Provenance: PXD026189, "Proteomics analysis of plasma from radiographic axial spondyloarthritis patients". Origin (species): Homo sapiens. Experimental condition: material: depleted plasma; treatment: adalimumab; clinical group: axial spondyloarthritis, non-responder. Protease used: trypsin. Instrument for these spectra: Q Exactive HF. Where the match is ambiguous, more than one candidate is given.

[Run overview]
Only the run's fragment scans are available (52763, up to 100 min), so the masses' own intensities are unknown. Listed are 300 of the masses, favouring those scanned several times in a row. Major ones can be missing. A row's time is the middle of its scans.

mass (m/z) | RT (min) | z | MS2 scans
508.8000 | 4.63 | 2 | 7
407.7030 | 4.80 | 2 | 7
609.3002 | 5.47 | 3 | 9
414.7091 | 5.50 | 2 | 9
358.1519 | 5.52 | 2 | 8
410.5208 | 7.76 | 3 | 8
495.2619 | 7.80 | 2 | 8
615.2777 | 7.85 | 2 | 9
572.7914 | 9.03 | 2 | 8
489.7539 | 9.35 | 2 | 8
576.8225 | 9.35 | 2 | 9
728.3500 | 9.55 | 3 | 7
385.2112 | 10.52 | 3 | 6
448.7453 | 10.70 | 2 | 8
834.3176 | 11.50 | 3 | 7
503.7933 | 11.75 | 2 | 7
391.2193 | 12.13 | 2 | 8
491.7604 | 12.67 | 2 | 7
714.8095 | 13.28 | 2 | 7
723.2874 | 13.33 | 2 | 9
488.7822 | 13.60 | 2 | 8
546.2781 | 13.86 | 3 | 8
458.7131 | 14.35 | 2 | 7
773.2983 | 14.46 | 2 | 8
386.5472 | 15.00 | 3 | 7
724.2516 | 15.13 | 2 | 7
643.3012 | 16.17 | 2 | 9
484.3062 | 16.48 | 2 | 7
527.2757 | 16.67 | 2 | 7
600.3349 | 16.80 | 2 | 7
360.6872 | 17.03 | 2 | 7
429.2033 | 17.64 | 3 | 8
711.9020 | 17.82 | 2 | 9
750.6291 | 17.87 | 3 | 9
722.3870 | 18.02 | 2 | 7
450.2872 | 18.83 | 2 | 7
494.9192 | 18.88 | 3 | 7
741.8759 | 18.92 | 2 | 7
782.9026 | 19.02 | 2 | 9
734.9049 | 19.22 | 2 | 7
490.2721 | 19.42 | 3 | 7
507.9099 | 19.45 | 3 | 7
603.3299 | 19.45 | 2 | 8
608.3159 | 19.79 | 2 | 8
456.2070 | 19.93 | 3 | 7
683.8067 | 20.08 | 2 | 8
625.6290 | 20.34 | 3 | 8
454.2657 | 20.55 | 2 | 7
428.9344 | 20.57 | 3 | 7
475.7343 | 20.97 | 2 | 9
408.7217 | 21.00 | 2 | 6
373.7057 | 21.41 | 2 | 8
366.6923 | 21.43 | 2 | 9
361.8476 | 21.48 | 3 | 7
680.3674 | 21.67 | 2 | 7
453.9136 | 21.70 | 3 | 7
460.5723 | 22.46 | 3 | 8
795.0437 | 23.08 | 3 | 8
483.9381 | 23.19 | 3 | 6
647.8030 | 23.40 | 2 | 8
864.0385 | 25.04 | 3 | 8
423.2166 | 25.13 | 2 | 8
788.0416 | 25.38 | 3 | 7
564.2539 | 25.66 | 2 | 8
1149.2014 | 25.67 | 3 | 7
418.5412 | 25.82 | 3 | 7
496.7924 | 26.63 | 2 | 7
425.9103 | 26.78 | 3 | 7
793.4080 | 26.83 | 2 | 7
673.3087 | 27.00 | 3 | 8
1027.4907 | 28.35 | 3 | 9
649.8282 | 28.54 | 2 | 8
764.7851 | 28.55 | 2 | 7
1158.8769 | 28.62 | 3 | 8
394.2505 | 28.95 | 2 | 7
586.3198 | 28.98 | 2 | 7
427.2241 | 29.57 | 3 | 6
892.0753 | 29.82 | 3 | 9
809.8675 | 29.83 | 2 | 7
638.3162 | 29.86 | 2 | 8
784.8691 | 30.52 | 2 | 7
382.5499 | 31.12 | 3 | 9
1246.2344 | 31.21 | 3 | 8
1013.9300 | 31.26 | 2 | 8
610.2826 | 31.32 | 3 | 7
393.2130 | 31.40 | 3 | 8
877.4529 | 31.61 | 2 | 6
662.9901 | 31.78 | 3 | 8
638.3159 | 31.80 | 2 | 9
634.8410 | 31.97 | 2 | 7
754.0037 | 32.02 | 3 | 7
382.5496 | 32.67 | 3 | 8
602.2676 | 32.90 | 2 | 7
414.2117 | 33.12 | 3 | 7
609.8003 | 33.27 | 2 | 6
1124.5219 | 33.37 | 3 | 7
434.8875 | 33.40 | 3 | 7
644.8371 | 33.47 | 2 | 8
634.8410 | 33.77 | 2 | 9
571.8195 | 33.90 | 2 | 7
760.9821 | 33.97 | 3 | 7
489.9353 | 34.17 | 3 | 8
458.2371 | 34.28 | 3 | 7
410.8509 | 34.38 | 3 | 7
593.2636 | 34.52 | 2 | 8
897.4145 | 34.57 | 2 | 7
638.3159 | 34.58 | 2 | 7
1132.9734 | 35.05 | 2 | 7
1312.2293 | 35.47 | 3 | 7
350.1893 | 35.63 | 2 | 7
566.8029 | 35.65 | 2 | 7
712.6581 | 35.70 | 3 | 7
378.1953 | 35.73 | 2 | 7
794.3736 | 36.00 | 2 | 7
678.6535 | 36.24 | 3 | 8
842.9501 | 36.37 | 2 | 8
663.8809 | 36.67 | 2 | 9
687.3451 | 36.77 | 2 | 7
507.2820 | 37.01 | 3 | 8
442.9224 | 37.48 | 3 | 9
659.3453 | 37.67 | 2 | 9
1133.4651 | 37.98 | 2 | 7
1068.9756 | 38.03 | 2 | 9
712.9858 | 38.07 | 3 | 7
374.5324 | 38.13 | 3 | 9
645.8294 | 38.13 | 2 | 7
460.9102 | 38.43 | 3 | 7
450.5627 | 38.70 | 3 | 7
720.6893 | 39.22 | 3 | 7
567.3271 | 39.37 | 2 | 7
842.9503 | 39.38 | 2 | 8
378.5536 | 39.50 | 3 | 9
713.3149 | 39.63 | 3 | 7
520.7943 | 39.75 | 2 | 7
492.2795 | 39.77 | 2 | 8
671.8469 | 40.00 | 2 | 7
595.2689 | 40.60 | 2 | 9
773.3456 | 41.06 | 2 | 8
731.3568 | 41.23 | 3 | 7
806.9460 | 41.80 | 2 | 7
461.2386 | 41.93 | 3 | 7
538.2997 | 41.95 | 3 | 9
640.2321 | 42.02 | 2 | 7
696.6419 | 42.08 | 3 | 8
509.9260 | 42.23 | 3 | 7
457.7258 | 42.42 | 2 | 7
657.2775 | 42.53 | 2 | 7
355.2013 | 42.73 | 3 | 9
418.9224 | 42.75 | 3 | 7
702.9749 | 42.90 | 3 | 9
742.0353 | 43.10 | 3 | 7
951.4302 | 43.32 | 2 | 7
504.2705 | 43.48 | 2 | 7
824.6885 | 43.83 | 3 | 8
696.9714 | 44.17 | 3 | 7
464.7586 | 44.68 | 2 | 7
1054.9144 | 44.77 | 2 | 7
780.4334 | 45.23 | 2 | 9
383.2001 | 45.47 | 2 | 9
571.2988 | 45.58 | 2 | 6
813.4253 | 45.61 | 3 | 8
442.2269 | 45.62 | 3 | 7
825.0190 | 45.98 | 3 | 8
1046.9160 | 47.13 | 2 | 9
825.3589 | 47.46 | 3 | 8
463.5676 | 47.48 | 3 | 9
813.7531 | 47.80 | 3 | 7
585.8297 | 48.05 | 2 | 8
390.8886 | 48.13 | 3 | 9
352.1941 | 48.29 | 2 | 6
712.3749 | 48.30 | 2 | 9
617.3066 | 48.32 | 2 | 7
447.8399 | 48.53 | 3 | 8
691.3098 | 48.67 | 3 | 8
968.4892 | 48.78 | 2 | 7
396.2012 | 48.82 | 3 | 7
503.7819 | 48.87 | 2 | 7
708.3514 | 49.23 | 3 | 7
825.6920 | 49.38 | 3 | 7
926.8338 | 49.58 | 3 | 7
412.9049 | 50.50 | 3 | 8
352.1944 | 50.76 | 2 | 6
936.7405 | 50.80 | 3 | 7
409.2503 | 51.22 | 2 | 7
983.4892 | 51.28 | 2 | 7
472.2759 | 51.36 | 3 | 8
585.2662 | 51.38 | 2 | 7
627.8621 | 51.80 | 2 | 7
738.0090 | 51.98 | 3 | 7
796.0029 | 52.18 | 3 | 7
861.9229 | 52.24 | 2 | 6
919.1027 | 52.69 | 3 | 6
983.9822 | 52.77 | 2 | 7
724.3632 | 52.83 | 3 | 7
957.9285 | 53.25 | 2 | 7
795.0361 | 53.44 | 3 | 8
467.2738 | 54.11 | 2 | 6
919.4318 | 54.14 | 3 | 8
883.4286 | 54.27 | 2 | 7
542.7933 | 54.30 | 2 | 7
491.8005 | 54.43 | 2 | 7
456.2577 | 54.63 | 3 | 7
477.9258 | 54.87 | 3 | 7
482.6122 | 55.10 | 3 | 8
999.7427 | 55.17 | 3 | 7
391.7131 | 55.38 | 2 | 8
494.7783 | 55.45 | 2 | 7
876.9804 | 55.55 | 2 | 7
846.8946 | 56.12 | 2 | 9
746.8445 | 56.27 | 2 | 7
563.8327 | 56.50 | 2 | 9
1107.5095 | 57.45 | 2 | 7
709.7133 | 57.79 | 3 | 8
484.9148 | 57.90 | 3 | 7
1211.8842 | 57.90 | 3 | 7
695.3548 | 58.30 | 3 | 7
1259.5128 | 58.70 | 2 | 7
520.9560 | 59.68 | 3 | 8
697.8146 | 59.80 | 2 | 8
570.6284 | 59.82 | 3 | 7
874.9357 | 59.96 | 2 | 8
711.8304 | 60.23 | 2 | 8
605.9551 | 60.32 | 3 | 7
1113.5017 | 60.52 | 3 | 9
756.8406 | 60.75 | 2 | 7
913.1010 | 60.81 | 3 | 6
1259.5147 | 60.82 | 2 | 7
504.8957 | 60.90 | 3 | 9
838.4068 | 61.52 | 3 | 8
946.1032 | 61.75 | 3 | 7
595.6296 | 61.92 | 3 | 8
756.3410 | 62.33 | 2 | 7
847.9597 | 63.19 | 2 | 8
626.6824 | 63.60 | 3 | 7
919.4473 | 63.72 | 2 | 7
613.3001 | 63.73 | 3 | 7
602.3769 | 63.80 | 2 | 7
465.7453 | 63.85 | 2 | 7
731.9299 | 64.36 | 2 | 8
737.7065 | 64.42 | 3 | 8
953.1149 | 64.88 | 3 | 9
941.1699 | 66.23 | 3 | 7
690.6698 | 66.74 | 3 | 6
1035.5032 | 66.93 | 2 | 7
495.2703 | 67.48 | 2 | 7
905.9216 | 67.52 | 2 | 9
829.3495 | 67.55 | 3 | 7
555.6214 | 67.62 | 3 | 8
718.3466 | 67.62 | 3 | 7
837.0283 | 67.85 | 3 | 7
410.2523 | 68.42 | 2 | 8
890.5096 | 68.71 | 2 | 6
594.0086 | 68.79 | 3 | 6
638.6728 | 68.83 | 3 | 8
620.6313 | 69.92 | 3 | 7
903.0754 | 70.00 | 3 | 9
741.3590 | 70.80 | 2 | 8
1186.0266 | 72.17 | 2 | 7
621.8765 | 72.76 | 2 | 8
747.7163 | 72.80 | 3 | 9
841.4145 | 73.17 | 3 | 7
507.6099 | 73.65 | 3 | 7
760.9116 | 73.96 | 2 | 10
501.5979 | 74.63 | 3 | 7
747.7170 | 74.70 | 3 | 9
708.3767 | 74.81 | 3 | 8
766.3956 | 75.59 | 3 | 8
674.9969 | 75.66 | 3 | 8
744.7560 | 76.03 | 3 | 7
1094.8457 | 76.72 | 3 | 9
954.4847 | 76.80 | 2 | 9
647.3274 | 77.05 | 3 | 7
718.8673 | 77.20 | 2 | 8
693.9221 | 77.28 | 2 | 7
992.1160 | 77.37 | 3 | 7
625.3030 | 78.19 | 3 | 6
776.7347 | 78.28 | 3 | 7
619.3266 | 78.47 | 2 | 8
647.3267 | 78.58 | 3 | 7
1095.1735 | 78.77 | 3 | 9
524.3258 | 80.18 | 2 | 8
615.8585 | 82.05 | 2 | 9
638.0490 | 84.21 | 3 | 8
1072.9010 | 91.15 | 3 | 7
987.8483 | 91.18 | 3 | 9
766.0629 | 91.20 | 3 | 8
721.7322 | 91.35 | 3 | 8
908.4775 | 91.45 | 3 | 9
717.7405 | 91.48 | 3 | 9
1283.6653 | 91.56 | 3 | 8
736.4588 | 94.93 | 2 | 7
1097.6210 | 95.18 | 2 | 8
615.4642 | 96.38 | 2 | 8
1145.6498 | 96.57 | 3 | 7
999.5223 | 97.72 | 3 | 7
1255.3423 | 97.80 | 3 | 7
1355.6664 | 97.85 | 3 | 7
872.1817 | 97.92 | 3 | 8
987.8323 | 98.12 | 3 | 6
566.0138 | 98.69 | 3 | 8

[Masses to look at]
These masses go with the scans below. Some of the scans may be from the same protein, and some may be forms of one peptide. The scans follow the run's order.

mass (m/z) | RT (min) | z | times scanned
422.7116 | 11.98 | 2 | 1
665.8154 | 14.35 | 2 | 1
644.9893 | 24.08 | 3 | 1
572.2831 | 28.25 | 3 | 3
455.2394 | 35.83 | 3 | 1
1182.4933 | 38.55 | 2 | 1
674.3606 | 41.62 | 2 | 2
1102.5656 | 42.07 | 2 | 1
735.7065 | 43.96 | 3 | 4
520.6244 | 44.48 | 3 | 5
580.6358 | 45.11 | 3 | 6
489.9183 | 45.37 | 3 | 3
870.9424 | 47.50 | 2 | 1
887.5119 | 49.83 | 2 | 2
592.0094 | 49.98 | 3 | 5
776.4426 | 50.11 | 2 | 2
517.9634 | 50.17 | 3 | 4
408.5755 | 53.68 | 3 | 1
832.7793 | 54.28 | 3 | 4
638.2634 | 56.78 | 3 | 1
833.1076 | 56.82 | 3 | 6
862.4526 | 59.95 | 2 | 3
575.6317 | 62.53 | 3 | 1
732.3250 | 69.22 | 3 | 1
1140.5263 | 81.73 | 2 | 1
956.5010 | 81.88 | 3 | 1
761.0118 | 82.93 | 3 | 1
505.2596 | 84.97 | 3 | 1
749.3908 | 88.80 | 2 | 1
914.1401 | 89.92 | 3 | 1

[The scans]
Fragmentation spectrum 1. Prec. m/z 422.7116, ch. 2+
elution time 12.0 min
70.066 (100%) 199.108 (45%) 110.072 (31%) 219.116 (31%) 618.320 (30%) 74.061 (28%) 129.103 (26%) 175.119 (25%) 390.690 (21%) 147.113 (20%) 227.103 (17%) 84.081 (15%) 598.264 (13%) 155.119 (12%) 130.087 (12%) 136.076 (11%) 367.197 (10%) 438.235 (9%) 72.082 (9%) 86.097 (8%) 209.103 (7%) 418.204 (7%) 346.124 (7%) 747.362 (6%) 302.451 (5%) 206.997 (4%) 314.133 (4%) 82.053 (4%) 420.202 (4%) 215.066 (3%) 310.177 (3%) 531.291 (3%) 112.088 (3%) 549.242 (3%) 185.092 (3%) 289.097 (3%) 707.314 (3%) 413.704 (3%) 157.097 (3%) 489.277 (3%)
Interpreted peaks: y1 (175.12); y3 (418.20); y4 (531.29); y5 (618.32); y6 (747.36); b2 (227.10); b3 (314.13); a2 (199.11); precursor-H2O^2 (413.70); immonium P (70.07); immonium L/I (86.10); immonium R-NH3 (112.09)
Top candidate: PESLQDR
Posterior probability: 95%
Source protein: Plasma protease C1 inhibitor (SERPING1, P05155)

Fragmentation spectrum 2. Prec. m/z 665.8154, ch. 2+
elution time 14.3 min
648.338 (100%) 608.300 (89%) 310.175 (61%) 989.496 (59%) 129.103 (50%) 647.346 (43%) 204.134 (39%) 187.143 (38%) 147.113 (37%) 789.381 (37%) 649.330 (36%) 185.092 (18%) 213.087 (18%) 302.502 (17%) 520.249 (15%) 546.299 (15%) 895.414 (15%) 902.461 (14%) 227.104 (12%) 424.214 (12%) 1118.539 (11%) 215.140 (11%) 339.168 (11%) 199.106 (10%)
Interpreted peaks: y1 (147.11); y2 (204.13); y5 (546.30); y7 (789.38); y8 (902.46); y9 (989.50); y10 (1118.54); y11^2 (608.30); b2 (213.09); y1-H2O (129.10); a2 (185.09); int. PE-CO (199.11); int. PE (227.10)
Top candidate: DPESLQDRGEGK
Posterior probability: 99%
Source protein: Plasma protease C1 inhibitor (SERPING1, P05155)

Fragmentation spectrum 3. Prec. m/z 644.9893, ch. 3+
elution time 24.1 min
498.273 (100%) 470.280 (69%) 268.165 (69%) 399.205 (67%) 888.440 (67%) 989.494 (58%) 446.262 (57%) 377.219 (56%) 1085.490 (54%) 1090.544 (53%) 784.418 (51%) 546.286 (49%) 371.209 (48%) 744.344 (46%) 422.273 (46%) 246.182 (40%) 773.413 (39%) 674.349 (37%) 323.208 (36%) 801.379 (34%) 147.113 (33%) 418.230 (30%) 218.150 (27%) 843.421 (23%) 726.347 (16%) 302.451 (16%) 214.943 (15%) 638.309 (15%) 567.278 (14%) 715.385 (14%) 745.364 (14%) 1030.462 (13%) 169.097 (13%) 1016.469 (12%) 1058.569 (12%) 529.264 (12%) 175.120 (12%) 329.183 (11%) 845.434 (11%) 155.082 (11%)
Interpreted peaks: y1 (147.11); y2 (218.15); y4 (418.23); y5 (546.29); y7 (773.41); y8 (888.44); y9 (989.49); y10 (1090.54); y15^2 (745.36); b8 (744.34); b9 (843.42); y3-H2O (329.18); y5-NH3 (529.26); y16-NH3^2 (801.38); b8-H2O (726.35)
Top candidate: EGKQ(deam)VGSGVTTDQVQAEAK
Posterior probability: 90%
Source protein: Immunoglobulin heavy constant mu (IGHM, P01871) (or a close relative)

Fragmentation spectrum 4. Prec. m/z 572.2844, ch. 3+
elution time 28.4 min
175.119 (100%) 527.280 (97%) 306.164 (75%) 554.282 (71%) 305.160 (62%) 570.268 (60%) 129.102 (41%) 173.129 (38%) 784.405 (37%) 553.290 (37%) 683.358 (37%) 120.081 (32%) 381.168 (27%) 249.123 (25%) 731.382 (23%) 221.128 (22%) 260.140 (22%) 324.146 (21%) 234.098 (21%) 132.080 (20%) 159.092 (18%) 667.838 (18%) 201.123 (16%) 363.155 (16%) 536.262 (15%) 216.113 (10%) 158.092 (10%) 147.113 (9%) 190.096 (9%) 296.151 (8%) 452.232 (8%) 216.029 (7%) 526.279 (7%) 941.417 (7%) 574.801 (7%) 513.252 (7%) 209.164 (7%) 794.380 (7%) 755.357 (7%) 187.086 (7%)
Interpreted peaks: y1 (175.12); y4 (513.25); y5 (570.27); y6 (683.36); y7 (784.41); y11^2 (574.80); y12^2 (667.84); b3 (381.17); b7 (794.38); y1-NH3 (158.09); y8-H2O^2 (452.23); b3-H2O (363.16); a2 (216.11); immonium W (159.09)
Top candidate: GWHWVGAHTLGHNSR
Posterior probability: 99%
Source protein: N-acetylmuramoyl-L-alanine amidase (PGLYRP2, Q96PD5)

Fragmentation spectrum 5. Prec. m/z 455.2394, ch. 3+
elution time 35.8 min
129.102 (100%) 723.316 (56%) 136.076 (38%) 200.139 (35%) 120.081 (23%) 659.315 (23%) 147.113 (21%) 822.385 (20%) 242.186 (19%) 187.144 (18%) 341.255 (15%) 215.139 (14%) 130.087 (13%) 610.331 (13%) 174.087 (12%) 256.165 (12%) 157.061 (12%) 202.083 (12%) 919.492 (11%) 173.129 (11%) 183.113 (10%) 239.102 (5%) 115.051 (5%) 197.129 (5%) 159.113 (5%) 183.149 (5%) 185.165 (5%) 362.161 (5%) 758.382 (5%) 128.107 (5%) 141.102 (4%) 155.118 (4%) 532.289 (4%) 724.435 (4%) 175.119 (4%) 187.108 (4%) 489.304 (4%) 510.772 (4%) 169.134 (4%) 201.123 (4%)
Interpreted peaks: y1 (147.11); y6 (723.32); y6^2 (362.16); y7 (822.39); y9^2 (532.29); b2 (202.08); y1-H2O (129.10); y1-NH3 (130.09); y6-CH4SO (659.32); y7-CH4SO (758.38); a2 (174.09); int. VIK (341.26)
Top candidate: NSVIKVPMM(ox)NSK
Posterior probability: 25%
Other candidates: NSVIKVPM(ox)MNSK (confidence 15%)
Too few site-determining ions to place the modification firmly.
Source protein: Plasma protease C1 inhibitor (SERPING1, P05155), if the peptide is right

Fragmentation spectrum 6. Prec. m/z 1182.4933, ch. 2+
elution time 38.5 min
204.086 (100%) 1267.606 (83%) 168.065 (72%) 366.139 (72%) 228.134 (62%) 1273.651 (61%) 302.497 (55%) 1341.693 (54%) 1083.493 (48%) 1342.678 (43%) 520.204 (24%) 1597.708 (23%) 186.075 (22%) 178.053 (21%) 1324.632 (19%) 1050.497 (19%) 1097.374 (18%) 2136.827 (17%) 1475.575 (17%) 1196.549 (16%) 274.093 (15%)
Interpreted peaks: y6 (520.20); y12 (1097.37); y16 (1475.58); y22 (2136.83); b2 (228.13); b10 (1083.49); b11 (1196.55); b12 (1267.61); b13 (1324.63); b16 (1597.71)
Top candidate: VQSTELC(cam)AGHLAGGTDSC(cam)QGDSGG
Posterior probability: 90%
Source protein: Plasminogen (PLG, P00747)

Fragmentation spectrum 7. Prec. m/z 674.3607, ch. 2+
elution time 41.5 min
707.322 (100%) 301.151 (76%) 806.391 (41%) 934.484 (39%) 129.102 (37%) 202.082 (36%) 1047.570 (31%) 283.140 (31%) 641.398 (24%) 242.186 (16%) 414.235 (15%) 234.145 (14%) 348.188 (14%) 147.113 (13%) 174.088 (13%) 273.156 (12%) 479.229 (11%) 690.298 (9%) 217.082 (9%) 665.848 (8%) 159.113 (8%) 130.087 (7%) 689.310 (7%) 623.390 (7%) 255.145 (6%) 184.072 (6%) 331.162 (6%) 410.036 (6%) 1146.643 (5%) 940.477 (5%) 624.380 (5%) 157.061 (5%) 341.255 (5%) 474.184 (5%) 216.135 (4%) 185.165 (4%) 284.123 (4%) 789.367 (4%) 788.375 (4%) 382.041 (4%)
Interpreted peaks: y1 (147.11); y2 (234.15); y3 (348.19); y4 (479.23); y6 (707.32); y7 (806.39); y8 (934.48); y9 (1047.57); y10 (1146.64); b2 (202.08); b3 (301.15); b4 (414.24); b6 (641.40); y1-H2O (129.10); y1-NH3 (130.09); y2-H2O (216.14); y3-NH3 (331.16); y6-H2O (689.31); y6-NH3 (690.30); y7-H2O (788.38); y7-NH3 (789.37); b2-H2O (184.07); b3-H2O (283.14); b3-NH3 (284.12); b6-H2O (623.39); a2 (174.09); a3 (273.16); precursor-NH3^2 (665.85); int. IK (242.19); int. VIK (341.26); int. PMMN (474.18)
Top candidate: NSVIKVPMMNSK
Posterior probability: 99%
Source protein: Plasma protease C1 inhibitor (SERPING1, P05155)

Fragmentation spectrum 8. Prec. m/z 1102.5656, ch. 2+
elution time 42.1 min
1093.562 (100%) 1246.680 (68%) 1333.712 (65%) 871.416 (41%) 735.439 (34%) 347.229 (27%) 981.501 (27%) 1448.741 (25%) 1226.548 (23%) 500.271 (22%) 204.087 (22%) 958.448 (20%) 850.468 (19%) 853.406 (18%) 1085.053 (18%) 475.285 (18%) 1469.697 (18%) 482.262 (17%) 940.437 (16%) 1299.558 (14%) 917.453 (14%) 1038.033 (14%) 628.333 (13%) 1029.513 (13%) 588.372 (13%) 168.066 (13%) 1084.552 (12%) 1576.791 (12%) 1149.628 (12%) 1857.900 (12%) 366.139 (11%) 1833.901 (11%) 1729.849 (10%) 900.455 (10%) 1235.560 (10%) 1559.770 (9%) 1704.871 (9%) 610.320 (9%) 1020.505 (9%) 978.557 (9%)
Interpreted peaks: y3 (347.23); y4 (475.29); y5 (588.37); y6 (735.44); y7 (850.47); y8 (978.56); y10 (1149.63); y11 (1246.68); y12 (1333.71); y13 (1448.74); y14 (1576.79); y15 (1704.87); y16 (1833.90); y16^2 (917.45); y17^2 (981.50); b4 (500.27); b5 (628.33); b7 (871.42); b8 (958.45); b13 (1469.70); b15 (1729.85); b16 (1857.90); b18^2 (1029.51); y14-NH3 (1559.77); b4-H2O (482.26); b5-H2O (610.32); b7-H2O (853.41); b8-H2O (940.44); b18-H2O^2 (1020.51); precursor-H2O^2 (1093.56)
Top candidate: ELKEQQDSPGNKDFLQSLK
Posterior probability: 99%
Source protein: Alpha-2-antiplasmin (SERPINF2, P08697)

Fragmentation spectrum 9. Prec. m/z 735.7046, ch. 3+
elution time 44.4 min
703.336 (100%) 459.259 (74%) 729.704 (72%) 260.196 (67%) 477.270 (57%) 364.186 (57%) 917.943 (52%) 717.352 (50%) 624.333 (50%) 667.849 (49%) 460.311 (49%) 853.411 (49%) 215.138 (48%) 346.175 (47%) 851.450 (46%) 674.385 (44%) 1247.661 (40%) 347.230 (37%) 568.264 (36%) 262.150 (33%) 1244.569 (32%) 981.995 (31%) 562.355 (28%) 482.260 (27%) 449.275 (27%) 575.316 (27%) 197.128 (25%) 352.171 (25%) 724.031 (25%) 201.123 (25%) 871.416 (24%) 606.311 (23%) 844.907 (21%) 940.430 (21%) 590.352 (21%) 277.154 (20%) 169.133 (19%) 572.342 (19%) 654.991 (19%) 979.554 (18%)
Against scan 8, the neutral mass is about 0.98 Da heavier. Recurring here: that scan's b7 and y3. Moved by the same mass, divided by the ion's charge: that scan's y7 to 851.45, y8 to 979.55, y11 to 1247.66, y16^2 to 917.94, y17^2 to 982.00.
Interpreted peaks: y2 (260.20); y3 (347.23); y7 (851.45); y8 (979.55); y11 (1247.66); y11^2 (624.33); y12^2 (667.85); y16^2 (917.94); y17^2 (982.00); y17^3 (654.99); b7 (871.42); y15-NH3^2 (844.91); b4-H2O (482.26); b8-H2O (940.43); a2 (215.14); precursor-H2O^3 (729.70); int. SL (201.12)
Top candidate: ELKEQQDSPGNKDFLQ(deam)SLK
Posterior probability: 95%
Source protein: Alpha-2-antiplasmin (SERPINF2, P08697)

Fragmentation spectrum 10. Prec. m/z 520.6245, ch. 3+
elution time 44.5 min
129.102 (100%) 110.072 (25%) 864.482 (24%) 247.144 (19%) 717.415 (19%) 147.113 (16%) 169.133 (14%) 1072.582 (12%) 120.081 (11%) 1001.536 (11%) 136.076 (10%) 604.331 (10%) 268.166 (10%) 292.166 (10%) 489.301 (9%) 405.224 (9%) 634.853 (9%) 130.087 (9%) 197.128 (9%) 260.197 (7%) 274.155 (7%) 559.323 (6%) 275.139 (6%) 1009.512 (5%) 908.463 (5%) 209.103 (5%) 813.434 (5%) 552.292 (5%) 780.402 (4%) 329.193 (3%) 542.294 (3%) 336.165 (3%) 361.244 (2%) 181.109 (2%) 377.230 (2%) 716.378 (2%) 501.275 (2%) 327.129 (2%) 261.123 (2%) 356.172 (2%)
Interpreted peaks: y1 (147.11); y2 (260.20); y3 (361.24); y4 (489.30); y5 (604.33); y6 (717.42); y7 (864.48); y8 (1001.54); y8^2 (501.28); y9 (1072.58); y11^2 (634.85); y12^2 (716.38); b2 (292.17); b5 (559.32); y1-H2O (129.10); y1-NH3 (130.09); b2-H2O (274.16); b2-NH3 (275.14); b5-NH3 (542.29); int. PV-CO (169.13); int. AH-CO (181.11); int. PV (197.13); int. AH (209.10); int. YP (261.12); int. PVA (268.17); int. AHF (356.17); int. PVAH (405.22); int. PVAHF (552.29); immonium H (110.07); immonium F (120.08); immonium Y (136.08)
Top candidate: KYPVAHFIDQTLK
Posterior probability: 99%
Source protein: Plasma protease C1 inhibitor (SERPING1, P05155)

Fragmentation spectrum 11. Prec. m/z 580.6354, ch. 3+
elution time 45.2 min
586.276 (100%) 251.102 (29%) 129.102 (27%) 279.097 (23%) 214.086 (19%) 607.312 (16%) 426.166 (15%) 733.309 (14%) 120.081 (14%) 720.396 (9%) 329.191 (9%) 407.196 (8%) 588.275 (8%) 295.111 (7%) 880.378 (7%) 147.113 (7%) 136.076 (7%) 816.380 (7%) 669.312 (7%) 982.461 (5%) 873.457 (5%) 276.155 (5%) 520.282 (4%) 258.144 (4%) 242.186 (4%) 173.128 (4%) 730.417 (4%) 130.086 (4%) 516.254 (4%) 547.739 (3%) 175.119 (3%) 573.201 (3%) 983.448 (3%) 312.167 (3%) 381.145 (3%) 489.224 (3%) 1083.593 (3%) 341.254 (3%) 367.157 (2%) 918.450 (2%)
Interpreted peaks: y1 (147.11); y2 (276.16); y3 (407.20); y4 (520.28); y5 (607.31); y6 (720.40); y8 (982.46); b2 (242.19); b3 (341.25); y1-H2O (129.10); y1-NH3 (130.09); y2-H2O (258.14)
Top candidate: IKVTTSQDM(ox)LSIMEK
Posterior probability: 99%
Source protein: Plasma protease C1 inhibitor (SERPING1, P05155)
Likely interfering peptide: DYFM(ox)PC(cam)PGR (2+, m/z 579.74): y1 (175.12); b2 (279.10); y3 (329.19); b3 (426.17); y4 (489.22); b4 (573.20); y5 (586.28); y6 (733.31); y7 (880.38)

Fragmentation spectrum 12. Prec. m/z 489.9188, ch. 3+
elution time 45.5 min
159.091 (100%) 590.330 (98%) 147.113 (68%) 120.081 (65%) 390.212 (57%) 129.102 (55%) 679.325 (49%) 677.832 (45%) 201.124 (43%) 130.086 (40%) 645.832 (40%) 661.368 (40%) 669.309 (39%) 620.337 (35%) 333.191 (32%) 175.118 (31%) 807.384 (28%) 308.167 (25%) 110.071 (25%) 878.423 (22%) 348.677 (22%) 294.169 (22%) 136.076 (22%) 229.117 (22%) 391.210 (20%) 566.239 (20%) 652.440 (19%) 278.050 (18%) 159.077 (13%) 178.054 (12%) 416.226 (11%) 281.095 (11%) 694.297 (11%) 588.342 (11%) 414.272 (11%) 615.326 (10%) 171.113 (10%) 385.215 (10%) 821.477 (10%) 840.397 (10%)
Interpreted peaks: y1 (147.11); y2 (333.19); y3 (390.21); y5 (590.33); y6 (661.37); y11^2 (677.83); b2 (229.12); b3 (385.22); b5 (679.33); b6 (807.38); b7 (878.42); y1-H2O (129.10); y1-NH3 (130.09); y11-CH4SO^2 (645.83); b5-CH4SO (615.33); a2 (201.12); int. TG (159.08); int. AV (171.11); int. DRFM(ox) (566.24); immonium F (120.08); immonium W (159.09)
Top candidate: IDRFM(ox)QAVTGWK
Posterior probability: 99%
Source protein: Angiotensinogen (AGT, P01019)

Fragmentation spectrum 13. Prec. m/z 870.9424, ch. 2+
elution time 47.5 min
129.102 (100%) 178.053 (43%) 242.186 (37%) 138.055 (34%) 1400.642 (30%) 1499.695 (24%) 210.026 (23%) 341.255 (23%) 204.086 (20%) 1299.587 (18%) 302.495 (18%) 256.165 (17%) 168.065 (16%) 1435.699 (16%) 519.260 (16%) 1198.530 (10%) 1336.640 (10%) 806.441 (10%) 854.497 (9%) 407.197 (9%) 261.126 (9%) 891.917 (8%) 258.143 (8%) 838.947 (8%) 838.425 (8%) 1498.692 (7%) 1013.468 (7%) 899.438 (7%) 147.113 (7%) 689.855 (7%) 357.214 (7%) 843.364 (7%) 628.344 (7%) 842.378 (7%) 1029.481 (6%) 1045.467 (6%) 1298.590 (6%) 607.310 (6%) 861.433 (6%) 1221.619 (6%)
Against scan 11, this peptide measures about 0.99 Da heavier. Shared peaks include scan 11's b2, b3, y1, y3 and y5.
Interpreted peaks: y1 (147.11); y3 (407.20); y5 (607.31); y10 (1198.53); y11 (1299.59); y12 (1400.64); y13 (1499.70); b2 (242.19); b3 (341.26); b11 (1221.62); y1-H2O (129.10); y2-H2O (258.14); y13-CH4SO (1435.70); precursor-CH4SO^2 (838.95)
Top candidate: IKVTTSQ(deam)DM(ox)LSIMEK
Posterior probability: 95%
Source protein: Plasma protease C1 inhibitor (SERPING1, P05155)

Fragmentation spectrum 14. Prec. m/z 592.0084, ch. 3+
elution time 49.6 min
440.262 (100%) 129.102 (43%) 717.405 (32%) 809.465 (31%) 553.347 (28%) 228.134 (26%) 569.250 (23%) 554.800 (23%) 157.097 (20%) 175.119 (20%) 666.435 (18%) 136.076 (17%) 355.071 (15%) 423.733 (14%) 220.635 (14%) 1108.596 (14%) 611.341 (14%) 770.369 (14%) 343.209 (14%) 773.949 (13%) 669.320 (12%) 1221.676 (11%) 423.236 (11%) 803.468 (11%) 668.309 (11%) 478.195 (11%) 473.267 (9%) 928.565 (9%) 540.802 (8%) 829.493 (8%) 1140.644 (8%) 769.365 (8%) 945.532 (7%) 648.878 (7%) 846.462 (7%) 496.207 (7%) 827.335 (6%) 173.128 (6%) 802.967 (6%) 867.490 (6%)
Interpreted peaks: y1 (175.12); y3 (343.21); y4 (440.26); y4^2 (220.64); y5 (553.35); y6 (666.44); y7 (829.49); y8 (928.57); y10 (1140.64); y11^2 (648.88); y12^2 (717.41); y13^2 (773.95); y14^2 (809.47); b2 (157.10); b3 (228.13); b8 (846.46); b8^2 (423.73); b9 (945.53); b9^2 (473.27); b10 (1108.60); b10^2 (554.80); b11 (1221.68); b11^2 (611.34); y4-NH3 (423.24); a2 (129.10); immonium Y (136.08)
Top candidate: GVALHRPDVYLLPPAR
Posterior probability: 99%
Source protein: Immunoglobulin heavy constant mu (IGHM, P01871) (or a close relative)

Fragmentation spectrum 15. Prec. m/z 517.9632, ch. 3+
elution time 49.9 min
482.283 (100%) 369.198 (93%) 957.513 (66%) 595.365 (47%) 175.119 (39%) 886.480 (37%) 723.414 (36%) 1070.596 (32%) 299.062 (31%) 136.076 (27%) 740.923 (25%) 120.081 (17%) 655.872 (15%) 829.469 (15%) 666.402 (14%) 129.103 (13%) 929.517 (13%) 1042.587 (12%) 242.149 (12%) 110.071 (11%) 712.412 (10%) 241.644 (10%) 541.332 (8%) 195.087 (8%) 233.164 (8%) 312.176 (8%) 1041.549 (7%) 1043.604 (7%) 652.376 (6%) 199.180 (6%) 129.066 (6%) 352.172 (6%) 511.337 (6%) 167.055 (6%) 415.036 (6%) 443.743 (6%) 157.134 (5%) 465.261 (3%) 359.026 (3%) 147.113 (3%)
Interpreted peaks: y1 (175.12); y2 (312.18); y3 (369.20); y4 (482.28); y4^2 (241.64); y5 (595.37); y6 (666.40); y7 (829.47); y9 (1041.55); y11^2 (655.87); y12^2 (712.41); y13^2 (740.92); b2 (129.07); b3 (242.15); b5 (511.34); b7 (723.41); b8 (886.48); b8^2 (443.74); b9 (957.51); b10 (1070.60); y3-NH3 (352.17); y4-NH3 (465.26); a9 (929.52); int. GH (195.09); immonium H (110.07); immonium Y (136.08)
Top candidate: AGLLRPDYALLGHR
Posterior probability: 99%
Source protein: N-acetylmuramoyl-L-alanine amidase (PGLYRP2, Q96PD5)

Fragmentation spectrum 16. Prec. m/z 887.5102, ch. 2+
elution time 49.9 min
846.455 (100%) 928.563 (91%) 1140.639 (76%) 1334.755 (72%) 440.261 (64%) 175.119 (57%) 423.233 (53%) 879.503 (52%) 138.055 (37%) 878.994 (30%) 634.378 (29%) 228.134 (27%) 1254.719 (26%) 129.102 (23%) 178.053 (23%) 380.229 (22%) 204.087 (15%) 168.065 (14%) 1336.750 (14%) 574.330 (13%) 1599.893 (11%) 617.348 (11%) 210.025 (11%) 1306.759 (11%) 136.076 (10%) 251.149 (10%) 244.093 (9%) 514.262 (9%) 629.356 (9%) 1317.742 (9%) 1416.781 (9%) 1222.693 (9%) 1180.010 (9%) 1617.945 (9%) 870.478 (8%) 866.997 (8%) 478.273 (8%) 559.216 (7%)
The same neutral mass as scan 14, at another charge and at about the same time. Shared peaks include that scan's b3, b8, y1, y4, y8 and y10.
Interpreted peaks: y1 (175.12); y4 (440.26); y8 (928.56); y10 (1140.64); b3 (228.13); b5 (478.27); b6 (634.38); b8 (846.46); b12 (1334.76); b15 (1599.89); y4-NH3 (423.23); y12-NH3 (1416.78); b6-NH3 (617.35); b12-NH3 (1317.74); a2 (129.10); a12 (1306.76); precursor-NH3^2 (878.99); int. LH (251.15); immonium Y (136.08); precursor-NH3^2 iso1 (879.50)
Top candidate: GVALHRPDVYLLPPAR
Posterior probability: 90%
Source protein: Immunoglobulin heavy constant mu (IGHM, P01871) (or a close relative)

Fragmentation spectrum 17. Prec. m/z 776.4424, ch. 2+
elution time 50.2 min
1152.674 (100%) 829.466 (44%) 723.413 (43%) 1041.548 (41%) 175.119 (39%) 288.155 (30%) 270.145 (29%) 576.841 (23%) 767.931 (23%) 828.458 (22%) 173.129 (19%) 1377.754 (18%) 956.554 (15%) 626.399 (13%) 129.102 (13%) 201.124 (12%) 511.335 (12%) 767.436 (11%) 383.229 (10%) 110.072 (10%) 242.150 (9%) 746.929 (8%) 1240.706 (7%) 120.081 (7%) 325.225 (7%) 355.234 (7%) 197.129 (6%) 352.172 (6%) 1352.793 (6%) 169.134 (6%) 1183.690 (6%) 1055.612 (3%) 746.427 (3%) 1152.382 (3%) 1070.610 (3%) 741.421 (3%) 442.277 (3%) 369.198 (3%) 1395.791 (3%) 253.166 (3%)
The same neutral mass as scan 15, at another charge and at about the same time. Shared peaks include that scan's b3, b5, b7, b10, y1, y3, y7 and y9.
Interpreted peaks: y1 (175.12); y3 (369.20); y7 (829.47); y9 (1041.55); b3 (242.15); b4 (355.23); b5 (511.34); b7 (723.41); b10 (1070.61); b11 (1183.69); b12 (1240.71); b13 (1377.75); y3-NH3 (352.17); precursor-H2O^2 (767.44); precursor-NH3^2 (767.93); immonium H (110.07)
Top candidate: AGLLRPDYALLGHR
Posterior probability: 99%
Source protein: N-acetylmuramoyl-L-alanine amidase (PGLYRP2, Q96PD5)

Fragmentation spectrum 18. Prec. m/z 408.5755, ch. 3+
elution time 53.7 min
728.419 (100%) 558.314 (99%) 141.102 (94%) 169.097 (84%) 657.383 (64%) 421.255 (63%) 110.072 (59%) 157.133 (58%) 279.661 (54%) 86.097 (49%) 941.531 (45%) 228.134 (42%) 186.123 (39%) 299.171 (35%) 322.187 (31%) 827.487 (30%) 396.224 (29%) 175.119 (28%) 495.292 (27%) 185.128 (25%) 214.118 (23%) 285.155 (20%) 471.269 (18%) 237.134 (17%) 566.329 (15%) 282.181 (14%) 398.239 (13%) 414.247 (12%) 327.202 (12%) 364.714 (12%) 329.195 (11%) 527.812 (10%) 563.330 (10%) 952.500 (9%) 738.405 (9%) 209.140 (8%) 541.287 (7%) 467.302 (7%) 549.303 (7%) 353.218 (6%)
Interpreted peaks: no assignments
Top candidate: none found

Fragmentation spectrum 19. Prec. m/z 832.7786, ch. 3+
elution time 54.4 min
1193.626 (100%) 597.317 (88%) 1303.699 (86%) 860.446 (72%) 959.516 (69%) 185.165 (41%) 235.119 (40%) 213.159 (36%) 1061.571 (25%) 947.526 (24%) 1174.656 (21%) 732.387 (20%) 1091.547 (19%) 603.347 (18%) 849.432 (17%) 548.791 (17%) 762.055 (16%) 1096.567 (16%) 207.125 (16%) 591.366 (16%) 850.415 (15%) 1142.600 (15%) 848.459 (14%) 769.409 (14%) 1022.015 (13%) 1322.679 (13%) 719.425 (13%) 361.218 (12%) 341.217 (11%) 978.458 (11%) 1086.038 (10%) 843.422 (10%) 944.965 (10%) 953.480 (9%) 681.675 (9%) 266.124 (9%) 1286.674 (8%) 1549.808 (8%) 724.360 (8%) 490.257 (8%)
Interpreted peaks: y3 (361.22); y4 (490.26); y5 (603.35); y6 (732.39); y7 (860.45); y8 (959.52); y9 (1096.57); y9^2 (548.79); y10 (1193.63); y10^2 (597.32); y11 (1322.68); y13 (1549.81); y16^2 (953.48); y17^2 (1022.02); y19^2 (1086.04); y19^3 (724.36); y20^2 (1142.60); y20^3 (762.06); b2 (213.16); b6 (591.37); b7 (719.43); b8 (848.46); b9 (947.53); b10 (1061.57); b11 (1174.66); b12 (1303.70); b14^2 (769.41); y7-NH3 (843.42); y16-NH3^2 (944.97); b12-NH3 (1286.67); a2 (185.17); int. PH-CO (207.13); int. PH (235.12); int. HQ (266.12)
Top candidate: VILGAHQEVNLEPHVQEIEVSR
Posterior probability: 99%
Source protein: Plasminogen (PLG, P00747)

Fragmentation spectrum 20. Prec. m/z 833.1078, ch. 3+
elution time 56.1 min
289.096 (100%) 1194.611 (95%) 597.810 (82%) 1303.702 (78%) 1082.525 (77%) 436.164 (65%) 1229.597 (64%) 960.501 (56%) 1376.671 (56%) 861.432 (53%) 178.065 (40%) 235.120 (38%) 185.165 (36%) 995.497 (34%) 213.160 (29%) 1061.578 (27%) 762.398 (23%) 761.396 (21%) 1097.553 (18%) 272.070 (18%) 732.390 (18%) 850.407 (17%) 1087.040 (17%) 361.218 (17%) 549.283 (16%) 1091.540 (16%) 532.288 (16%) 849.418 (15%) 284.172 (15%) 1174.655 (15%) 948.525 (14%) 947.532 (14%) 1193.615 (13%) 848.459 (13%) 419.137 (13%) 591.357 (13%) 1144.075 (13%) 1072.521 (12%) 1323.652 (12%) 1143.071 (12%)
Against scan 19, this peptide measures about 0.99 Da heavier. Shared peaks include scan 19's b6, b8, b9, b10, b11, b12, y3 and y6. Moved by the same mass, divided by the ion's charge: that scan's y7 to 861.43, y8 to 960.50, y9 to 1097.55, y9^2 to 549.28, y10 to 1194.61.
Interpreted peaks: y3 (361.22); y6 (732.39); y7 (861.43); y8 (960.50); y9 (1097.55); y9^2 (549.28); y10 (1194.61); y10^2 (597.81); y11 (1323.65); y20^2 (1143.07); b2 (213.16); b6 (591.36); b8 (848.46); b9 (947.53); b10 (1061.58); b11 (1174.66); b12 (1303.70); a2 (185.17); int. PH (235.12)
Top candidate: VILGAHQEVNLEPHVQ(deam)EIEVSR
Posterior probability: 99%
Source protein: Plasminogen (PLG, P00747)

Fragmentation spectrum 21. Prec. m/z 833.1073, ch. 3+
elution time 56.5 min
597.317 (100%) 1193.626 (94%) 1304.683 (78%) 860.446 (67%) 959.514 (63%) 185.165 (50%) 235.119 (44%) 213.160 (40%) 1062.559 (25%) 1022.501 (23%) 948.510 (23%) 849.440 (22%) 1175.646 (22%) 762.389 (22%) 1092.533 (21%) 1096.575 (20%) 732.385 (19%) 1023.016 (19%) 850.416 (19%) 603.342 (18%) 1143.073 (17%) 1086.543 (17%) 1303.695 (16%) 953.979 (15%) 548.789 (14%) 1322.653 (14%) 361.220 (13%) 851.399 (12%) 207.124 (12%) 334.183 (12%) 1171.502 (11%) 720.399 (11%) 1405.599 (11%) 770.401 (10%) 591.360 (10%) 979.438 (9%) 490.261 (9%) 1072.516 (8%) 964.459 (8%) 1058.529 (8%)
Same precursor as scan 20 and at about the same time. A modification may sit on another residue here, which would move the fragments between the two sites. Shared peaks include that scan's b2, b6, y3, y6 and y20^2.
Interpreted peaks: y3 (361.22); y4 (490.26); y5 (603.34); y6 (732.39); y7 (860.45); y8 (959.51); y9 (1096.58); y9^2 (548.79); y10 (1193.63); y10^2 (597.32); y11 (1322.65); y16^2 (953.98); y17^2 (1022.50); y19^2 (1086.54); y20^2 (1143.07); y20^3 (762.39); b2 (213.16); b6 (591.36); b7 (720.40); b8 (849.44); b9 (948.51); b10 (1062.56); b11 (1175.65); b12 (1304.68); a2 (185.17); int. PH-CO (207.12); int. PH (235.12)
Top candidate: VILGAHQ(deam)EVNLEPHVQEIEVSR
Posterior probability: 99%
Source protein: Plasminogen (PLG, P00747)

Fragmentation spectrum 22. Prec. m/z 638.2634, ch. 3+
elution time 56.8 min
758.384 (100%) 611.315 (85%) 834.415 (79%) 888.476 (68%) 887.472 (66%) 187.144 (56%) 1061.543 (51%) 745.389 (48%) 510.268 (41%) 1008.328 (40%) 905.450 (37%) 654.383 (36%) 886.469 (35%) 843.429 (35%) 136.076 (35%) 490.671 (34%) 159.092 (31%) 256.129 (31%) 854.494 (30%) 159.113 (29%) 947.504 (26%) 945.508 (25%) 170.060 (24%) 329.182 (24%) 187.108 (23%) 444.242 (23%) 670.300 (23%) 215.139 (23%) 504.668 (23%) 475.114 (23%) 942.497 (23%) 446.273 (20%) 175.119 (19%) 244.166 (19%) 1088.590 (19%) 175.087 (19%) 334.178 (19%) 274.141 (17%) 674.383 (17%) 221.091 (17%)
Interpreted peaks: y1 (175.12); y4 (510.27); y5 (611.32); y6 (758.38); y7 (905.45); y10^2 (670.30); b4 (475.11); b8 (1008.33); b8^2 (504.67); immonium Y (136.08)
Top candidate: C(pyrocam)TDDVHC(cam)HFFTYATR
Posterior probability: 70%
Source protein: Coagulation factor XI (F11, P03951), if the peptide is right

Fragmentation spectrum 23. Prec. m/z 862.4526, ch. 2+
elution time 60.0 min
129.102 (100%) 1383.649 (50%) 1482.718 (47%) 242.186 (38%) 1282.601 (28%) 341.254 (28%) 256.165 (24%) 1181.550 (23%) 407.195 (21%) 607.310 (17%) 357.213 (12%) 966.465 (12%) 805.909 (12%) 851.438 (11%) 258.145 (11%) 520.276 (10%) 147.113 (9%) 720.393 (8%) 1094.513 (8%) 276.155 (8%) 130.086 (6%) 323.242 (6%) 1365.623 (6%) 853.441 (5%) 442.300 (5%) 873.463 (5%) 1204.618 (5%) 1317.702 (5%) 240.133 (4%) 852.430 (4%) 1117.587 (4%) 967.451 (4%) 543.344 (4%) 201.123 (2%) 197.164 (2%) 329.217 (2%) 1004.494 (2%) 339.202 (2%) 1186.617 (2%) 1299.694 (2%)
Relative to scan 11, this peptide measures about 15.99 Da lighter. Recurring here: that scan's b2, b3, y1, y2, y3, y4, y5 and y6. Moved by the same mass: scan 11's y8 to 966.47.
Interpreted peaks: y1 (147.11); y2 (276.16); y3 (407.20); y4 (520.28); y5 (607.31); y6 (720.39); y7 (851.44); y8 (966.47); y9 (1094.51); y10 (1181.55); y11 (1282.60); y12 (1383.65); y13 (1482.72); y14^2 (805.91); b2 (242.19); b3 (341.25); b4 (442.30); b5 (543.34); b8 (873.46); b9 (1004.49); b10 (1117.59); b11 (1204.62); b12 (1317.70); y1-H2O (129.10); y1-NH3 (130.09); y2-H2O (258.15); y12-H2O (1365.62); b3-H2O (323.24); b11-H2O (1186.62); b12-H2O (1299.69); precursor-H2O^2 (853.44); int. VT (201.12); int. KVT (329.22)
Top candidate: IKVTTSQDMLSIMEK
Posterior probability: 99%
Source protein: Plasma protease C1 inhibitor (SERPING1, P05155)

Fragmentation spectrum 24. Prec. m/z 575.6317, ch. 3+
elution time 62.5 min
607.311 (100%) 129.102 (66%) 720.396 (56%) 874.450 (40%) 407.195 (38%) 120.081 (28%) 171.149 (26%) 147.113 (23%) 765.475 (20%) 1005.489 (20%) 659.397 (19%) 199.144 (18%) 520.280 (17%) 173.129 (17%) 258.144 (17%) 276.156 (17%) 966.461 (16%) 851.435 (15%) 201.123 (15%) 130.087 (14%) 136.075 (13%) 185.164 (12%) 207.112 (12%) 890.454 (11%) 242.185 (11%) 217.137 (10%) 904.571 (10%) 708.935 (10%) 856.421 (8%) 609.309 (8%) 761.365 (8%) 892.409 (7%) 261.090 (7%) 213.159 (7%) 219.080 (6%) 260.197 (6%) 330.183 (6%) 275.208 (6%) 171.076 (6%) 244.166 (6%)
Relative to scan 23, the neutral mass is about 0.98 Da heavier. Recurring here: scan 23's y1, y2, y3, y4, y5, y6, y7 and y8. Moved by the same mass: scan 23's b8 to 874.45, b9 to 1005.49.
Interpreted peaks: y1 (147.11); y2 (276.16); y3 (407.20); y4 (520.28); y5 (607.31); y6 (720.40); y7 (851.44); y8 (966.46); b2 (242.19); b8 (874.45); b9 (1005.49); y1-H2O (129.10); y1-NH3 (130.09); y2-H2O (258.14); int. VT-CO (173.13); int. VT (201.12); int. ME (261.09)
Top candidate: IKVTTSQ(deam)DMLSIMEK
Posterior probability: 90%
Source protein: Plasma protease C1 inhibitor (SERPING1, P05155)

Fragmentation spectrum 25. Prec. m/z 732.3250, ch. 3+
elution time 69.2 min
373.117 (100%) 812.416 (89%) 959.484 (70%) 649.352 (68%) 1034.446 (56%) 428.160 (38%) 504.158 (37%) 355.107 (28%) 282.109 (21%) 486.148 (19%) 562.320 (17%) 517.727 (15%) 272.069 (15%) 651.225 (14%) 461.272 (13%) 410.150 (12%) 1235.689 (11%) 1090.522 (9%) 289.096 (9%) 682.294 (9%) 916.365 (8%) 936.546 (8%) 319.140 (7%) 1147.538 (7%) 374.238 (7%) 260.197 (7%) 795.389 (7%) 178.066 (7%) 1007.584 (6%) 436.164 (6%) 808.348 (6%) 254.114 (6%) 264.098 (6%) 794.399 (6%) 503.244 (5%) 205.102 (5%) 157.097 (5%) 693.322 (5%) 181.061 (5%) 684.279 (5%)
Interpreted peaks: b2 (289.10); b3 (436.16); b5 (684.28); b2-NH3 (272.07)
Top candidate: C(cam)QFFTYTPAQASC(cam)N(deam)EGKGK
Posterior probability: 15%
Other candidates: C(cam)QFFTYTPAQASC(cam)NEGKGK with an M+1 precursor (confidence 15%); C(cam)QFFTYTPAQ(deam)ASC(cam)NEGKGK (confidence 5%)
A deamidated peptide is hard to tell from a heavier isotope of the unmodified one.
Source protein: Coagulation factor XI (F11, P03951), if the peptide is right

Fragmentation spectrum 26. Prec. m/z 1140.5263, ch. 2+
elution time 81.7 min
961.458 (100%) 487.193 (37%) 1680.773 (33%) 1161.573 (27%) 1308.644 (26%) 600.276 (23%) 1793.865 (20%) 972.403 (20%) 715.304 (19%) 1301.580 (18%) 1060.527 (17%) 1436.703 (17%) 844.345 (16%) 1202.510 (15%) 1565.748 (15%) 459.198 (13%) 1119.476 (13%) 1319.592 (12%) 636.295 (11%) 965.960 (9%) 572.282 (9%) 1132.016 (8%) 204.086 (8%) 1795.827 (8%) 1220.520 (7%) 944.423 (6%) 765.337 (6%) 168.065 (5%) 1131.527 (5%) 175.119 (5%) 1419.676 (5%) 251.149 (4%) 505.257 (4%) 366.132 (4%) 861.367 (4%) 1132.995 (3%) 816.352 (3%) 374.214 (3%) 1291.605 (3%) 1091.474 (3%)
Interpreted peaks: y1 (175.12); y3 (374.21); y4 (505.26); y5 (636.30); y6 (765.34); y8 (961.46); y9 (1060.53); y10 (1161.57); y11 (1308.64); y12 (1436.70); y13 (1565.75); y14 (1680.77); y15 (1793.87); y16^2 (965.96); b4 (487.19); b5 (600.28); b6 (715.30); b7 (844.35); b8 (972.40); b9 (1119.48); b10 (1220.52); b11 (1319.59); y8-NH3 (944.42); y10-H2O^2 (572.28); y11-NH3 (1291.61); y12-NH3 (1419.68); b10-H2O (1202.51); b11-H2O (1301.58); a4 (459.20); a7 (816.35); a9 (1091.47); precursor-H2O^2 (1131.53); precursor-NH3^2 (1132.02); int. HL (251.15)
Top candidate: DSFHLDEQFTVPVEMMQAR
Posterior probability: 99%
Source protein: Alpha-2-antiplasmin (SERPINF2, P08697)

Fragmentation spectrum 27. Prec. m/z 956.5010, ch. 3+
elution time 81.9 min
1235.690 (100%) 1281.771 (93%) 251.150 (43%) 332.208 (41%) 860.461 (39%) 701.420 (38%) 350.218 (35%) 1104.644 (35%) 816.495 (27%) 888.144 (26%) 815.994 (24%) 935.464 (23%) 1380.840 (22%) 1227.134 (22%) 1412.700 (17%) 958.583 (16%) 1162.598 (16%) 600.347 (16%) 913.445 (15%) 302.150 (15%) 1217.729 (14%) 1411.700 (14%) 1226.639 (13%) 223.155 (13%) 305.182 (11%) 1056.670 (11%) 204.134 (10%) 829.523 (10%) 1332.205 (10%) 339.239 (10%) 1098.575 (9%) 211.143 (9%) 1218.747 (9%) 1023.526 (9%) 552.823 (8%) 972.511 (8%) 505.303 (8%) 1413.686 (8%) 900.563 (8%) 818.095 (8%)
Interpreted peaks: y2 (204.13); y3 (305.18); y5 (505.30); y7 (701.42); y8 (829.52); y9 (900.56); y11 (1104.64); y11^2 (552.82); y12 (1217.73); y21^2 (1162.60); y22^2 (1226.64); y24^3 (888.14); b3 (302.15); b24^2 (1332.21); int. PIK (339.24); y22^2 iso1 (1227.13)
Top candidate: GFPIKEDFLEQ(deam)SEQLFGAKPVSLTGK with an M+1 precursor
Posterior probability: 50%
Other candidates: GFPIKEDFLEQSEQ(deam)LFGAKPVSLTGK with an M+1 precursor (confidence 40%)
Source protein: Alpha-2-antiplasmin (SERPINF2, P08697)

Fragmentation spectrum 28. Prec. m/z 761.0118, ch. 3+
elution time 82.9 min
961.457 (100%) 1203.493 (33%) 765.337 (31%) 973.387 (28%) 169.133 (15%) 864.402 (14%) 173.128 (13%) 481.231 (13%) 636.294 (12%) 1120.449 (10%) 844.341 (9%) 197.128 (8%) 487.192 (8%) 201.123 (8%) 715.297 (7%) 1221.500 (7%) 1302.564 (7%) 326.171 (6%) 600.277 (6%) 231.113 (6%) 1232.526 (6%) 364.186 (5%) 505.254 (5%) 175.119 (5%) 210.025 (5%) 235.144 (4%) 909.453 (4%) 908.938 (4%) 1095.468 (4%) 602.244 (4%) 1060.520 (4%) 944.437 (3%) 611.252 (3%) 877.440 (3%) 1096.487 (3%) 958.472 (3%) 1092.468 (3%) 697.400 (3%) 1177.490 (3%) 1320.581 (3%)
Relative to scan 26, the neutral mass is about 0.98 Da heavier. Recurring here: that scan's b6, b7, y1, y4, y5, y6, y8 and y9. Shifted by that mass: scan 26's b8 to 973.39, b9 to 1120.45, b10 to 1221.50, b11 to 1320.58.
Interpreted peaks: y1 (175.12); y4 (505.25); y5 (636.29); y6 (765.34); y7 (864.40); y8 (961.46); y8^2 (481.23); y9 (1060.52); b4 (487.19); b5 (600.28); b6 (715.30); b7 (844.34); b8 (973.39); b9 (1120.45); b10 (1221.50); b10^2 (611.25); b11 (1320.58); y8-NH3 (944.44); b10-H2O (1203.49); b10-H2O^2 (602.24); b11-H2O (1302.56); int. VP-CO (169.13); int. TV-CO (173.13); int. VP (197.13); int. TV (201.12); int. PVE (326.17)
Top candidate: DSFHLDEQ(deam)FTVPVEMMQAR
Posterior probability: 99%
Source protein: Alpha-2-antiplasmin (SERPINF2, P08697)

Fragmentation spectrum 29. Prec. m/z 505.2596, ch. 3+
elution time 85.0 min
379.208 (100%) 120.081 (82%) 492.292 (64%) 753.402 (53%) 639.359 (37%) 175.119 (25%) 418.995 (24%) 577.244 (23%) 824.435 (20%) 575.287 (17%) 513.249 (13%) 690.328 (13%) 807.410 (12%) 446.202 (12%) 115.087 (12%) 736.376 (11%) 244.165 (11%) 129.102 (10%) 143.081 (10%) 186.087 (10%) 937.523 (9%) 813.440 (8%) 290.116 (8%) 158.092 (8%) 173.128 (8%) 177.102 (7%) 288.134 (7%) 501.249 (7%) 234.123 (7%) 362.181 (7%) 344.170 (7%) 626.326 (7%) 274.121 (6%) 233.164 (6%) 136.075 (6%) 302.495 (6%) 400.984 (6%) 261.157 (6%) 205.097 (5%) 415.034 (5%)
Interpreted peaks: y1 (175.12); y3 (379.21); y4 (492.29); y5 (639.36); y6 (753.40); y7 (824.44); y8 (937.52); b2 (143.08); b3 (290.12); b5 (446.20); b6 (577.24); b7 (690.33); y1-NH3 (158.09); y3-NH3 (362.18); y6-NH3 (736.38); y7-NH3 (807.41); b6-CH4SO (513.25); b7-CH4SO (626.33); a2 (115.09); int. GF-CO (177.10); int. AN (186.09); int. GF (205.10); int. FL-CO (233.16); int. FL (261.16); int. VGM (288.13); immonium F (120.08)
Top candidate: AAM(ox)VGMLANFLGFR
Posterior probability: 85%
Other candidates: AAMVGM(ox)LANFLGFR (confidence 15%)
Too few site-determining ions to place the modification firmly.
Source protein: Angiotensinogen (AGT, P01019)

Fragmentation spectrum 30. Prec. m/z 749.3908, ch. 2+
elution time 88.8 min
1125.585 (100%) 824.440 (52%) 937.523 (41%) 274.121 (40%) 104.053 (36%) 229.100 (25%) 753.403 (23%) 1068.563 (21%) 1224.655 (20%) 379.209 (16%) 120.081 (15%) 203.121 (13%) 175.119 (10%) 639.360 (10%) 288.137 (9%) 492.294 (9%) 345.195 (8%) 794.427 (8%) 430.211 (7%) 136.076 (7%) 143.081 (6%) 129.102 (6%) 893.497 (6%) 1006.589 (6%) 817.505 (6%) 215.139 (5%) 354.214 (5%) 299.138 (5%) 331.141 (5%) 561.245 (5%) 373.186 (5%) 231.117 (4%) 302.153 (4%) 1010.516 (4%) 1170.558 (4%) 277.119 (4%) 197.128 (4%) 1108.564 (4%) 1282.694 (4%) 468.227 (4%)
Relative to scan 29, this peptide measures about 15.99 Da lighter. The peaks in common include that scan's b2, y1, y3, y4, y5, y6, y7 and y8. Shifted by that mass: that scan's b3 to 274.12, b5 to 430.21, b6 to 561.25.
Interpreted peaks: y1 (175.12); y3 (379.21); y4 (492.29); y5 (639.36); y6 (753.40); y7 (824.44); y8 (937.52); y9 (1068.56); y10 (1125.59); y11 (1224.66); b2 (143.08); b3 (274.12); b4 (373.19); b5 (430.21); b6 (561.25); y10-NH3 (1108.56); a4 (345.20); int. MV-CO (203.12); int. MV (231.12); int. MVG (288.14); int. AMV (302.15); immonium M (104.05); immonium F (120.08)
Top candidate: AAMVGMLANFLGFR
Posterior probability: 99%
Source protein: Angiotensinogen (AGT, P01019)

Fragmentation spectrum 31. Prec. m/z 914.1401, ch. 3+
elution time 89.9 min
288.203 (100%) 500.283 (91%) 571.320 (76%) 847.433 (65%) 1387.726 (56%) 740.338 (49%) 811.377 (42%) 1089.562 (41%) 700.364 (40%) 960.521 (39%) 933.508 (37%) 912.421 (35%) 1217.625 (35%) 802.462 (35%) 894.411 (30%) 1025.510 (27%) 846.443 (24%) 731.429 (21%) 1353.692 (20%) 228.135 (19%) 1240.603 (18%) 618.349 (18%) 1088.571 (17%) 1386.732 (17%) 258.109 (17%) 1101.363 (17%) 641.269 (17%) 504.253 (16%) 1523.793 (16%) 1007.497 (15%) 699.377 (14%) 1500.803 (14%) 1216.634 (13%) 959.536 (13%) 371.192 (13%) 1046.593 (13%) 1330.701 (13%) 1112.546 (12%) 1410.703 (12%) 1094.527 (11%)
Interpreted peaks: y2 (288.20); y4 (500.28); y5 (571.32); y6 (700.36); y7 (847.43); y8 (960.52); y9 (1089.56); y10 (1217.63); y11 (1330.70); y12 (1387.73); y13 (1500.80); b5 (641.27); b6 (740.34); b7 (811.38); b8 (912.42); b9 (1025.51); b10 (1112.55); b11 (1240.60); b12 (1353.69); b13 (1410.70); b14 (1523.79); b8-H2O (894.41); b9-H2O (1007.50); b9-H2O^2 (504.25); b10-H2O (1094.53); int. QE (258.11); int. LQE (371.19)
Top candidate: HQM(ox)DLVATLSQLGLQELFQ(deam)APDLR
Posterior probability: 95%
Source protein: Alpha-2-antiplasmin (SERPINF2, P08697)

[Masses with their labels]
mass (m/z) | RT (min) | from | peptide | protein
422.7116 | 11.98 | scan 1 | PESLQDR | SERPING1
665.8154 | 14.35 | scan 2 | DPESLQDRGEGK | SERPING1
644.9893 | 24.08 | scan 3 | EGKQ(deam)VGSGVTTDQVQAEAK | IGHM (or a close relative)
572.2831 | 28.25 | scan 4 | GWHWVGAHTLGHNSR | PGLYRP2
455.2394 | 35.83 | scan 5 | NSVIKVPMM(ox)NSK (only a guess) | SERPING1, if the peptide is right
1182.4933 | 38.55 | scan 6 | VQSTELC(cam)AGHLAGGTDSC(cam)QGDSGG | PLG
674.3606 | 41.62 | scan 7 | NSVIKVPMMNSK | SERPING1
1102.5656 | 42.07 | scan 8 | ELKEQQDSPGNKDFLQSLK | SERPINF2
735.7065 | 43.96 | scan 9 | ELKEQQDSPGNKDFLQ(deam)SLK | SERPINF2
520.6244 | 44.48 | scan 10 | KYPVAHFIDQTLK | SERPING1
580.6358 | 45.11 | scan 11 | IKVTTSQDM(ox)LSIMEK | SERPING1
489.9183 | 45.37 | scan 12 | IDRFM(ox)QAVTGWK | AGT
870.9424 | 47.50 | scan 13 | IKVTTSQ(deam)DM(ox)LSIMEK | SERPING1
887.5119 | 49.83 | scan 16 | GVALHRPDVYLLPPAR | IGHM (or a close relative)
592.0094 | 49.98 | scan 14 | GVALHRPDVYLLPPAR | IGHM (or a close relative)
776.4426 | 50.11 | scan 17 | AGLLRPDYALLGHR | PGLYRP2
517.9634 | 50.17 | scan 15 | AGLLRPDYALLGHR | PGLYRP2
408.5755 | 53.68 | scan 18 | unlabelled | -
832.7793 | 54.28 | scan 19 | VILGAHQEVNLEPHVQEIEVSR | PLG
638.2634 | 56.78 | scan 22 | C(pyrocam)TDDVHC(cam)HFFTYATR (uncertain) | F11, if the peptide is right
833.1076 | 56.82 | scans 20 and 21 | VILGAHQEVNLEPHVQ(deam)EIEVSR | PLG
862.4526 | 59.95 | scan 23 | IKVTTSQDMLSIMEK | SERPING1
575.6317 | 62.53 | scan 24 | IKVTTSQ(deam)DMLSIMEK | SERPING1
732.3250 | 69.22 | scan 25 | C(cam)QFFTYTPAQASC(cam)N(deam)EGKGK (only a guess) | F11, if the peptide is right
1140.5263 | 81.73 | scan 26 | DSFHLDEQFTVPVEMMQAR | SERPINF2
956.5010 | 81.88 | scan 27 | GFPIKEDFLEQ(deam)SEQLFGAKPVSLTGK with an M+1 precursor (uncertain) | SERPINF2
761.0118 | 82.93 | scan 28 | DSFHLDEQ(deam)FTVPVEMMQAR | SERPINF2
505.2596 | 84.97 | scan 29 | AAM(ox)VGMLANFLGFR (site uncertain) | AGT
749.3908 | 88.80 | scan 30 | AAMVGMLANFLGFR | AGT
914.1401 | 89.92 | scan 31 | HQM(ox)DLVATLSQLGLQELFQ(deam)APDLR | SERPINF2

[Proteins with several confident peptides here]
- Scans 1, 2, 7, 10, 11, 13, 23 and 24: 5 peptides of Plasma protease C1 inhibitor (SERPING1, P05155). These scans cover residues 33-44, 317-341 and 401-415 of its 500 residues. Scan 5 may belong here too.
- Scans 3, 14 and 16: 2 peptides of Immunoglobulin heavy constant mu (IGHM, P01871). These scans cover residues 151-169 and 323-338 of its 474 residues. Each could also come from a close relative.
- Scans 4, 15 and 17: 2 peptides of N-acetylmuramoyl-L-alanine amidase (PGLYRP2, Q96PD5). These scans cover residues 462-476 and 510-523 of its 576 residues.
- Scans 6, 19, 20 and 21: 2 peptides of Plasminogen (PLG, P00747). These scans cover residues 635-656 and 739-762 of its 810 residues.
- Scans 8, 9, 26, 27, 28 and 31: 4 peptides of Alpha-2-antiplasmin (SERPINF2, P08697). These scans cover residues 171-196, 253-271, 343-366 and 443-461 of its 491 residues.
- Scans 12, 29 and 30: 2 peptides of Angiotensinogen (AGT, P01019). These scans cover residues 94-107 and 242-253 of its 476 residues.